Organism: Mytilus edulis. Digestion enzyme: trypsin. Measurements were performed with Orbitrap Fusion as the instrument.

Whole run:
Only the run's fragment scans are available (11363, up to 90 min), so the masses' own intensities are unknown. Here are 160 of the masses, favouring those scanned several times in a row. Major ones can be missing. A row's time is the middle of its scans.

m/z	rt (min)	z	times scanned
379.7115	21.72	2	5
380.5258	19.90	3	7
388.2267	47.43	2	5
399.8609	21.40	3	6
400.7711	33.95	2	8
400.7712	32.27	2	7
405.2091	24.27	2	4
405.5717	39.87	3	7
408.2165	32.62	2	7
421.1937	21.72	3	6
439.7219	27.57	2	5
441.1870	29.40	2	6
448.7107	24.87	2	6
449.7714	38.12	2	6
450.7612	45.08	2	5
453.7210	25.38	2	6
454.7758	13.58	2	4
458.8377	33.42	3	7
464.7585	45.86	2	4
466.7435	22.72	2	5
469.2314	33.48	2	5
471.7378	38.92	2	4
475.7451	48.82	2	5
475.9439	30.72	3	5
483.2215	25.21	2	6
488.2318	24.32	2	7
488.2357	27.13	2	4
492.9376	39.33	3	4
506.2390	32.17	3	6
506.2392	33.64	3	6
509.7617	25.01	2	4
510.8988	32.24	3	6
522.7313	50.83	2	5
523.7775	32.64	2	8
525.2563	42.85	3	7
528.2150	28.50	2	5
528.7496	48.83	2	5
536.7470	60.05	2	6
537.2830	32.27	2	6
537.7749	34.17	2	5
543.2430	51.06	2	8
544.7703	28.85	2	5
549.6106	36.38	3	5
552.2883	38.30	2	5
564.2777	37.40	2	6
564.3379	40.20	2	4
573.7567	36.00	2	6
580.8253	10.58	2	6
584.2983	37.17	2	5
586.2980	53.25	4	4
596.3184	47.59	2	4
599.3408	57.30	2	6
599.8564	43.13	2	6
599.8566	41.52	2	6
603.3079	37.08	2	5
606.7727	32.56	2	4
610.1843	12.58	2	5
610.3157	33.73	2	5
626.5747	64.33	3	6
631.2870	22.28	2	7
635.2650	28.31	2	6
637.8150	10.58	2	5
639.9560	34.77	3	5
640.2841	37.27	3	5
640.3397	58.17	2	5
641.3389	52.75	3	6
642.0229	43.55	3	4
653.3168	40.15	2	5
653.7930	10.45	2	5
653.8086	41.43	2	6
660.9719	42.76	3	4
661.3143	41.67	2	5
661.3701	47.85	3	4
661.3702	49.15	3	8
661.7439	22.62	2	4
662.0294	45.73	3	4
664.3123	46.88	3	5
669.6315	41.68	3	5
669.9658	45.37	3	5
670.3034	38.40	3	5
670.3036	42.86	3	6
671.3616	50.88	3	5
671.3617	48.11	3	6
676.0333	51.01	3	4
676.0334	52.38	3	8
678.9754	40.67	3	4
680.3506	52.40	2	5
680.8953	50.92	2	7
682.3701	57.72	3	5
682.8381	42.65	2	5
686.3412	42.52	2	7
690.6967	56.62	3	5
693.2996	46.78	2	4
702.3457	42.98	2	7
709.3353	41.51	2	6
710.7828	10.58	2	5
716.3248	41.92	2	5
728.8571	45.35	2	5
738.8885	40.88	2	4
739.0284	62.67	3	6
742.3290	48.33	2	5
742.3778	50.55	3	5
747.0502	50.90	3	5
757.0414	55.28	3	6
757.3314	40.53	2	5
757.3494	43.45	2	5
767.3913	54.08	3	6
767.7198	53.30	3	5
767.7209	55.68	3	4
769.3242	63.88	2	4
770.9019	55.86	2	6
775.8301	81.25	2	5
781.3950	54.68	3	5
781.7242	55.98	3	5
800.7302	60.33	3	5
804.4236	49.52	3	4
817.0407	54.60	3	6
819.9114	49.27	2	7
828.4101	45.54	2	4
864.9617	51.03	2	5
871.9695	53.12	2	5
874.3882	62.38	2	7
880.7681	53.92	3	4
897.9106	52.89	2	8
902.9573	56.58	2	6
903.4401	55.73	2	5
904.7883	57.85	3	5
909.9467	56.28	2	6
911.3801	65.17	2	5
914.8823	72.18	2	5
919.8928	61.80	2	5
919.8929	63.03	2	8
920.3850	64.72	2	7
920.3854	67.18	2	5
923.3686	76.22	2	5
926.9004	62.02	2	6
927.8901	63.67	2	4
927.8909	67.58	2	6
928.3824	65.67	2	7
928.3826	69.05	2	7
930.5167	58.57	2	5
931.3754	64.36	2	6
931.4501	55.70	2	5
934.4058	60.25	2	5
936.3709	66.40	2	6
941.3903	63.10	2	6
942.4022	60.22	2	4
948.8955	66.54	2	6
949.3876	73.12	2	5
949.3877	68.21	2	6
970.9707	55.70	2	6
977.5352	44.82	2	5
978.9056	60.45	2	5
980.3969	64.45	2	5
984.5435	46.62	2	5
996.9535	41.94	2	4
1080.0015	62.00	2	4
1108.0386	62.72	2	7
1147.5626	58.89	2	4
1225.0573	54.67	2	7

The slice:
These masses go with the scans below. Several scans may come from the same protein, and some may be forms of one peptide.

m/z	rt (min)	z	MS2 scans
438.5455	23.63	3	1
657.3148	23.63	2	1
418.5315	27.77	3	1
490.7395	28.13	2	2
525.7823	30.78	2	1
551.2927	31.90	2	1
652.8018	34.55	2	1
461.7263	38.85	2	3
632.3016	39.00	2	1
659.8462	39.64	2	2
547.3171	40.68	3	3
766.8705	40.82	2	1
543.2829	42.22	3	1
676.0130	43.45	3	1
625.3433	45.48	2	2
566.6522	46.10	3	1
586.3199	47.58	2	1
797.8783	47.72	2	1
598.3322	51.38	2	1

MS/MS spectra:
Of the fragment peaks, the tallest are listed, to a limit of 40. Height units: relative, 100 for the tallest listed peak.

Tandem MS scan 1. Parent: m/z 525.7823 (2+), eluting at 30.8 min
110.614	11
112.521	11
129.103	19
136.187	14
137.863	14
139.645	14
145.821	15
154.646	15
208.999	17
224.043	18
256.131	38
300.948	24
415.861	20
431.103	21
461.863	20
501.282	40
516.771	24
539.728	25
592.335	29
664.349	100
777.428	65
Peak identities: y4 = 501.282; y5 +Y = 664.349; y6 +I = 777.428; b3-H2O = 256.131; parent-H2O 2+ = 516.771
Interpretation: SSVIYTQPR
Estimated confidence: 0.85
Not ruled out: another sequence or form, 0.15

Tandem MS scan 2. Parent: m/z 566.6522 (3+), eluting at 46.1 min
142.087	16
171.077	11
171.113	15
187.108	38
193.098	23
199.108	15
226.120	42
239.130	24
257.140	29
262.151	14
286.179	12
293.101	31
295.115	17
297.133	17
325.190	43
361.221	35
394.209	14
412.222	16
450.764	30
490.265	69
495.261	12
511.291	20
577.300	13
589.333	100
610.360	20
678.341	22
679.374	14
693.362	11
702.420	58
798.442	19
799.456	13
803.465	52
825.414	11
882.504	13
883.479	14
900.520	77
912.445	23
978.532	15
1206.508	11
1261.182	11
Peak identities: y2 +SR = 262.151; y3 +V = 361.221; y4 +E = 490.265; y5 +V = 589.333; y6 +L = 702.420; y7 +T = 803.465; y8 +P = 900.520; y8 2+ = 450.764; b2 +K(cm)V = 286.179; b4 +PQ = 511.291; b5 +V = 610.360; b7 +ST = 798.442; y8-H2O = 882.504; b9-H2O = 978.532; internal-TP-CO = 171.113; internal-VS = 187.108; internal-TP = 199.108; internal-PQ = 226.120; internal-VPQ = 325.190; internal-PQVS = 412.222
Interpretation: K(cm)VPQVSTPTLVEVSR
Estimated confidence: 0.75
Not ruled out: another sequence or form, 0.25

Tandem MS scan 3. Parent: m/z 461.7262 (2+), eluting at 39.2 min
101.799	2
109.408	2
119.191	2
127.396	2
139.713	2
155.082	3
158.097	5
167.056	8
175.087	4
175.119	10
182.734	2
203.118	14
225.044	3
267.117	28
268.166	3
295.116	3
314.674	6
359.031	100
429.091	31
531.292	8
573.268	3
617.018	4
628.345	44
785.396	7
Peak identities: y1 +R = 175.119; y4 +EQV = 531.292; y5 +P = 628.345; y5 2+ = 314.674; b2 +M(ox)F = 295.116; a2 = 267.117
Interpretation: M(ox)FPEQVR
Estimated confidence: 0.90

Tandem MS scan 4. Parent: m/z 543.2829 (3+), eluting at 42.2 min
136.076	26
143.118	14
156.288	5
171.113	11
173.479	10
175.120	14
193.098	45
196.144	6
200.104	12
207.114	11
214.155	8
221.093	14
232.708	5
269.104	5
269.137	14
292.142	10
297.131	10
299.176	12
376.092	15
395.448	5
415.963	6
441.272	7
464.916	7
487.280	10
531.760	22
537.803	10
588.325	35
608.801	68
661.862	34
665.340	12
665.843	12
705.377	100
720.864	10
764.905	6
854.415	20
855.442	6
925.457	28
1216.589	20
Peak identities: y1 +R = 175.120; y6 = 854.415; y7 +A = 925.457; y8 2+ +H = 531.760; y10 +PG = 1216.589; y10 2+ = 608.801; y11 2+ +L = 665.340; b2 +VA = 171.113; b3 +Q = 299.176; y12-NH3 2+ = 720.864; a2 = 143.118; internal-PGH = 292.142; y11 2+ isotope = 665.843
Interpretation: VAQLPGHAQEFFQR
Estimated confidence: 0.99

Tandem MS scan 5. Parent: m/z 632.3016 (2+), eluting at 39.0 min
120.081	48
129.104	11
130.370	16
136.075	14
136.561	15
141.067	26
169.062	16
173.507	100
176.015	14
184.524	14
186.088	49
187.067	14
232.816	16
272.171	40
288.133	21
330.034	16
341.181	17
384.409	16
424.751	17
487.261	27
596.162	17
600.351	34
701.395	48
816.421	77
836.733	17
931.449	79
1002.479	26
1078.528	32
Peak identities: y2 +PR = 272.171; y4 +NT = 487.261; y5 +L = 600.351; y6 +T = 701.395; y7 +D = 816.421; y8 +D = 931.449; y9 +F = 1078.528; b2 +AN = 186.088; b2-NH3 = 169.062; F immonium = 120.081
Interpretation: ANFDDTLNTPR
Estimated confidence: 0.99

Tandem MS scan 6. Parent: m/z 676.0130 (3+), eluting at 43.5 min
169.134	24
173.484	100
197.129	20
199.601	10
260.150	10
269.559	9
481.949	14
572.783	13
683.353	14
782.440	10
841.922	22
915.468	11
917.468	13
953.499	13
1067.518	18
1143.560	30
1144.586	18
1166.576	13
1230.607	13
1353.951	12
Peak identities: y7 = 917.468; y9 +PE = 1143.560; y10 +S = 1230.607; y14 2+ = 841.922; y15 2+ +F = 915.468; b2 +PV = 197.129; b6 = 683.353; a2 = 169.134
Interpretation: PVFPQNLSPEQEDELRK
Estimated confidence: 0.90

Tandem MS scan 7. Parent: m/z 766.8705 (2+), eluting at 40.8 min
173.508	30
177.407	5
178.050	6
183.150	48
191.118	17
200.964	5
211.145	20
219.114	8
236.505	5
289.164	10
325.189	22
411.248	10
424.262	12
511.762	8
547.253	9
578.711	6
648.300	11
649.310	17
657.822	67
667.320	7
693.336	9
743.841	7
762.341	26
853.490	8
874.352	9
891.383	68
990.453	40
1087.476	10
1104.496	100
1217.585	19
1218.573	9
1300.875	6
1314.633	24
Peak identities: y2 +NR = 289.164; y4 +EE = 547.253; y5 +T = 648.300; y6 +N = 762.341; y7 +E = 891.383; y8 +V = 990.453; y9 +N = 1104.496; y10 +I = 1217.585; y11 +P = 1314.633; y11 2+ = 657.822; y12 2+ +A = 693.336; b2 +FA = 219.114; y7-NH3 = 874.352; y9-NH3 = 1087.476; y11-NH3 2+ = 649.310; a2 = 191.118; internal-PI-CO = 183.150; internal-PI = 211.145; internal-PIN = 325.189
Interpretation: FAPINVENTEENR
Estimated confidence: 0.99

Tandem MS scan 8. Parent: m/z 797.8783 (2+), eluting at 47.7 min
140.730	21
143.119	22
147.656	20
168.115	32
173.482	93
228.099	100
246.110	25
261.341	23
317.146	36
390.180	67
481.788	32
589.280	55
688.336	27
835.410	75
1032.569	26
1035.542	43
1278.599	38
Peak identities: y3 +HAY = 390.180; y5 +AQ = 589.280; y6 +V = 688.336; y7 +F = 835.410; y9 +SL = 1035.542; y11 +DQ = 1278.599; b3 +SSA = 246.110; b4 +A = 317.146; b3-H2O = 228.099
Interpretation: SSAADQSLFVAQHAY
Estimated confidence: 0.99

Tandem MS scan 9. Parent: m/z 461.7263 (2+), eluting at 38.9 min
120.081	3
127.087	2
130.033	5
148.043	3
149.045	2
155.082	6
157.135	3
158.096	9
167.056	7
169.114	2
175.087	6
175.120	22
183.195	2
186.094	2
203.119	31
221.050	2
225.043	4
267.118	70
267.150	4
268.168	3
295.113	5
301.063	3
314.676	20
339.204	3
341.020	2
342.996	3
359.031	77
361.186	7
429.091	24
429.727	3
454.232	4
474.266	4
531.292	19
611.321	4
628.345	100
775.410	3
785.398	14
The same precursor as scan 3 and at about the same time. The peaks in common include that scan's b2, y1, y4, y5 and y5 2+.
Peak identities: y1 +R = 175.120; y4 +EQV = 531.292; y5 +P = 628.345; y5 2+ = 314.676; y6 +F = 775.410; b2 +M(ox)F = 295.113; y5-NH3 = 611.321; a2 = 267.118; parent-CH4SO 2+ = 429.727; internal-PEQV = 454.232; F immonium = 120.081
Interpretation: M(ox)FPEQVR
Estimated confidence: 0.98

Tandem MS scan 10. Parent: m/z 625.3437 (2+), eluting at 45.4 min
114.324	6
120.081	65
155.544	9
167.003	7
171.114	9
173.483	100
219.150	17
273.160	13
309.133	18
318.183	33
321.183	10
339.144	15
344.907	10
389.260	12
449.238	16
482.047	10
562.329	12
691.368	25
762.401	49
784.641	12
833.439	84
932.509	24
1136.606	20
Peak identities: y3 +SSK = 321.183; y4 +Q = 449.238; y5 +I = 562.329; y6 +E = 691.368; y7 +A = 762.401; y8 +A = 833.439; y9 +V = 932.509; y11 +GF = 1136.606; b2 +LG = 171.114; b3 +F = 318.183; F immonium = 120.081
Interpretation: LGFVAAEIQSSK
Estimated confidence: 0.99

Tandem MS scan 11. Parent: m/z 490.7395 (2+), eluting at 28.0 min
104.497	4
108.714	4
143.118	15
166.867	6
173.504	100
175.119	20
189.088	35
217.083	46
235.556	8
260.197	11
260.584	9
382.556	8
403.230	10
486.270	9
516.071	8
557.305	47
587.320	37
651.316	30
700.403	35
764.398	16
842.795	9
Peak identities: y1 +R = 175.119; y3 +VE = 403.230; y5 +TM(ox) = 651.316; y6 +I = 764.398; b2 +SE = 217.083; y4-CH4SO = 486.270; y5-CH4SO = 587.320; y6-CH4SO = 700.403; a2 = 189.088
Interpretation: SEITM(ox)VER
Estimated confidence: 0.98

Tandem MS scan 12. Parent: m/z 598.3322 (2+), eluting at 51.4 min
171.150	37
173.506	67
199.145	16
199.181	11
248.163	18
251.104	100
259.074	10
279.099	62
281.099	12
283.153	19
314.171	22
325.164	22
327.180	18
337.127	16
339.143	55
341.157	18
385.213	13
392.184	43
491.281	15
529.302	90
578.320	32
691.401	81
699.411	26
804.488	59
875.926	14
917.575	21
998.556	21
Peak identities: y2 +TK = 248.163; y5 +SGV = 491.281; y6 +S = 578.320; y7 +L = 691.401; y8 +I = 804.488; y9 +L = 917.575; b2 +DY = 279.099; b3 +L = 392.184; a2 = 251.104
Interpretation: DYLILSSGVTK
Estimated confidence: 0.99

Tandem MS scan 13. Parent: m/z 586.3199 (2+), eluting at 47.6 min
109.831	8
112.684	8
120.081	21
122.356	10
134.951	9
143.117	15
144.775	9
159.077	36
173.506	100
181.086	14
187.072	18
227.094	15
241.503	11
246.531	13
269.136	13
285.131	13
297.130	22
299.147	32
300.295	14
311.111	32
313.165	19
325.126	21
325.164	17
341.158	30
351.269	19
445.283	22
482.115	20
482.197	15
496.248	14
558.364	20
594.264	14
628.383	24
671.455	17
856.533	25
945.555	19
Peak identities: y4 = 445.283; y5 +L = 558.364; y6 +L = 671.455; y8 +GQ = 856.533; b2 +DA = 187.072; a2 = 159.077
Interpretation: DAEGQLLGLQK
Estimated confidence: 0.99

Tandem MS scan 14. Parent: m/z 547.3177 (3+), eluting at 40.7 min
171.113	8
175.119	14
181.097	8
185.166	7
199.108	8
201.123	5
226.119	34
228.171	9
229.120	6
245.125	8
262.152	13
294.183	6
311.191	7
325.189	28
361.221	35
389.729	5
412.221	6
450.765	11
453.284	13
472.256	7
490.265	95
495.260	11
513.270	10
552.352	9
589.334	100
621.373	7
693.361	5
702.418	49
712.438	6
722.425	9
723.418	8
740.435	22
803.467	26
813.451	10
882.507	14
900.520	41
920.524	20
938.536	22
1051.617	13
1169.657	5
Peak identities: y1 +R = 175.119; y2 +S = 262.152; y3 +V = 361.221; y4 +E = 490.265; y5 +V = 589.334; y6 +L = 702.418; y7 +T = 803.467; y8 +P = 900.520; y8 2+ = 450.765; b2 +KV = 228.171; b4 +PQ = 453.284; b5 +V = 552.352; b7 +ST = 740.435; b9 +PT = 938.536; b10 +L = 1051.617; y2-NH3 = 245.125; y4-H2O = 472.256; y8-H2O = 882.507; y11-H2O = 1169.657; b6-H2O = 621.373; b6-H2O 2+ = 311.191; b7-H2O = 722.425; b9-H2O = 920.524; a7 = 712.438; internal-TP-CO = 171.113; internal-TP-H2O = 181.097; internal-TP = 199.108; internal-VE-CO = 201.123; internal-PQ = 226.119; internal-VE = 229.120; internal-VPQ = 325.189; internal-PQVS = 412.221; internal-PQVST = 513.270
Interpretation: KVPQVSTPTLVEVSR
Estimated confidence: 0.99

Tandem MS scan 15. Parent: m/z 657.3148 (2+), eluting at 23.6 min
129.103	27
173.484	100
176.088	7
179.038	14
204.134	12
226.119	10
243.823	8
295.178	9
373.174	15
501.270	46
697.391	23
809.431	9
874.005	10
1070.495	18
Peak identities: y2 +GK = 204.134; y5 +PAE = 501.270; y7 +PV = 697.391; y10 +EDE = 1070.495; b3 +DKE = 373.174; y1-H2O = 129.103; b2-H2O = 226.119
Interpretation: DKEDEPVPAEGK
Estimated confidence: 0.90

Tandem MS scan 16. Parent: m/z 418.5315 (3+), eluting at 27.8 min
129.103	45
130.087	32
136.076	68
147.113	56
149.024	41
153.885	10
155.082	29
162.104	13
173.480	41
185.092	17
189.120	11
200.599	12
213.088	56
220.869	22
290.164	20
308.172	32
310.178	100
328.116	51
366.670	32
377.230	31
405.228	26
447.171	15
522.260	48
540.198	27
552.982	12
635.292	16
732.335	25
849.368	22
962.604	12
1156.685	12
Peak identities: y1 +K = 147.113; y2 +Y = 310.178; y4 +PD = 522.260; y7 +PDD = 849.368; b2 +PG = 155.082; b4 +IH = 405.228; b7 +PDD = 732.335; b7 2+ = 366.670; y1-H2O = 129.103; y1-NH3 = 130.087; a4 = 377.230; internal-PD-CO = 185.092; internal-PD = 213.088; internal-GIH = 308.172; internal-PDD = 328.116; internal-PDDPD = 540.198; Y immonium = 136.076
Interpretation: PGIHPDDPDYK
Estimated confidence: 0.99

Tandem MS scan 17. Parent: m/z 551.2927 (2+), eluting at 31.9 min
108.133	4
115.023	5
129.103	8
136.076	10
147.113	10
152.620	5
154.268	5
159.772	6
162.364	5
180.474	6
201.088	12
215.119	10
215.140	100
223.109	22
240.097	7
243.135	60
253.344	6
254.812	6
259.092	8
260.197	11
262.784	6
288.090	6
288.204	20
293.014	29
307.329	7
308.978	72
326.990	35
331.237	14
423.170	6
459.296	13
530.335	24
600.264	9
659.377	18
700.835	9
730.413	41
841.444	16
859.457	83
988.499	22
Peak identities: y1 +K = 147.113; y2 +L = 260.197; y3 +A = 331.237; y4 +Q = 459.296; y5 +A = 530.335; y6 +E = 659.377; y7 +A = 730.413; y8 +E = 859.457; y9 +E = 988.499; b2 +LE = 243.135; y1-H2O = 129.103; y8-H2O = 841.444; a2 = 215.140; internal-EA = 201.088; internal-EE = 259.092
Interpretation: LEEAEAQALK
Estimated confidence: 0.99

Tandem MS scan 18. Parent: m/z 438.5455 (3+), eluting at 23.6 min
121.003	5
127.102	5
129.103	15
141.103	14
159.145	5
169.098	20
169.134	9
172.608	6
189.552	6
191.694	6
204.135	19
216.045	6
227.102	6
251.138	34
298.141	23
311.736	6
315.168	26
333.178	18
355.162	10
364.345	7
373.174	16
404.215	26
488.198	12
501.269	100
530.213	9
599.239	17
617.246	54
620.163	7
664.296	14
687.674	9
The same neutral mass as scan 15, in a different charge state and at about the same time. Recurring here: that scan's b3, y2 and y5.
Peak identities: y2 +GK = 204.135; y3 +E = 333.178; y4 +A = 404.215; y5 +P = 501.269; y5 2+ = 251.138; b3 +DKE = 373.174; b4 +D = 488.198; b5 +E = 617.246; y1-H2O = 129.103; y3-H2O = 315.168; b2-NH3 = 227.102; b3-H2O = 355.162; b5-H2O = 599.239; internal-PA-CO = 141.103; internal-PA = 169.098; internal-PAE = 298.141
Interpretation: DKEDEPVPAEGK
Estimated confidence: 0.99

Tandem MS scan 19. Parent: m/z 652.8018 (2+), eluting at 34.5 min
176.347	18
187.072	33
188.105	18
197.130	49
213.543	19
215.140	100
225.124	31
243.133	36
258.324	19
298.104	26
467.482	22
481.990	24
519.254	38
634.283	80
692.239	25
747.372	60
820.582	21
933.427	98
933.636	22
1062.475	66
Peak identities: y4 = 519.254; y5 +D = 634.283; y6 +L = 747.372; y8 +GE = 933.427; y9 +E = 1062.475; b2 +EL = 243.133; b2-H2O = 225.124; a2 = 215.140; internal-EG = 187.072
Interpretation: ELEGELDSEQR
Estimated confidence: 0.99

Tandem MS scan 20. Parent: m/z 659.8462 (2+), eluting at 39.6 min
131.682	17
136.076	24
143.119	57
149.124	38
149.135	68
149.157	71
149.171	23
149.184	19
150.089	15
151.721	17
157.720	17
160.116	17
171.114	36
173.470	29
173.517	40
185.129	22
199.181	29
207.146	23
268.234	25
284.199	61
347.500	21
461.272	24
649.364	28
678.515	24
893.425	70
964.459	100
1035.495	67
Peak identities: y5 = 461.272; y7 +ST = 649.364; y9 +DE = 893.425; y10 +A = 964.459; y11 +A = 1035.495; b2 +GI = 171.114; b3 +L = 284.199; a2 = 143.119; internal-LA = 185.129
Interpretation: GILAADESTGSIGK
Estimated confidence: 0.90

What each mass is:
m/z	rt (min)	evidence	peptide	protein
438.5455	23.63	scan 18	DKEDEPVPAEGK	MYH6_7 (A0A8S3T3B5)
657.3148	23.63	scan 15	DKEDEPVPAEGK	MYH6_7 (A0A8S3T3B5)
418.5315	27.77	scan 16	PGIHPDDPDYK	MYH6_7 (A0A8S3T3B5)
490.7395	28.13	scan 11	SEITM(ox)VER	SLC25A23S (A0A8S3RCR9)
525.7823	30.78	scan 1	SSVIYTQPR	Phospholipid scramblase (A0A8S3VGA6)
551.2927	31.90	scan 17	LEEAEAQALK	MYH6_7 (A0A8S3T3B5)
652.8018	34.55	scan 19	ELEGELDSEQR	MYH6_7 (A0A8S3T3B5)
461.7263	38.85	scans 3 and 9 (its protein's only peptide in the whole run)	M(ox)FPEQVR	CDH23 (A0A8S3QHL7) (rests on one peptide)
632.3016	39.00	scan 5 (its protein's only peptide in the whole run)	ANFDDTLNTPR	Thioredoxin domain-containing protein (A0A8S3V8L6) (rests on one peptide)
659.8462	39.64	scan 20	GILAADESTGSIGK	Fructose-bisphosphate aldolase (A0A8S3T4S1)
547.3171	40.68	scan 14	KVPQVSTPTLVEVSR	ALB of Bos taurus, a contaminant
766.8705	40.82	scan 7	FAPINVENTEENR	Fructose-bisphosphate aldolase (A0A8S3T4S1)
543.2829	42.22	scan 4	VAQLPGHAQEFFQR	SLC25A23S (A0A8S3RCR9)
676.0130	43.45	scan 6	PVFPQNLSPEQEDELRK	Fructose-bisphosphate aldolase (A0A8S3T4S1)
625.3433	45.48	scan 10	LGFVAAEIQSSK	MYH6_7 (A0A8S3T3B5)
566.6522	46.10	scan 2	K(cm)VPQVSTPTLVEVSR (uncertain)	ALB of Bos taurus, a contaminant, if the peptide is right
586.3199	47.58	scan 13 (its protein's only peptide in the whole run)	DAEGQLLGLQK	LMNB (A0A8S3Q6R0) (rests on one peptide)
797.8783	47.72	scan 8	SSAADQSLFVAQHAY	Fructose-bisphosphate aldolase (A0A8S3T4S1)
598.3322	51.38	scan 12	DYLILSSGVTK	SLC25A23S (A0A8S3RCR9)

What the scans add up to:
- Scans 4, 11 and 12: 3 peptides of SLC25A23S (MEDL_18831, A0A8S3RCR9). These scans cover residues 48-61, 145-155 and 281-288 of its 468 residues.
- Scans 6, 7, 8 and 20: 4 peptides of Fructose-bisphosphate aldolase (MEDL_41564, A0A8S3T4S1). These scans cover residues 46-62, 73-86, 88-100 and 393-407 of its 407 residues.
- Scans 10, 15, 16, 17, 18 and 19: 5 peptides of MYH6_7 (MEDL_36678, A0A8S3T3B5). These scans cover residues 2-12, 42-53, 195-206, 1820-1829 and 1844-1854 of its 2001 residues.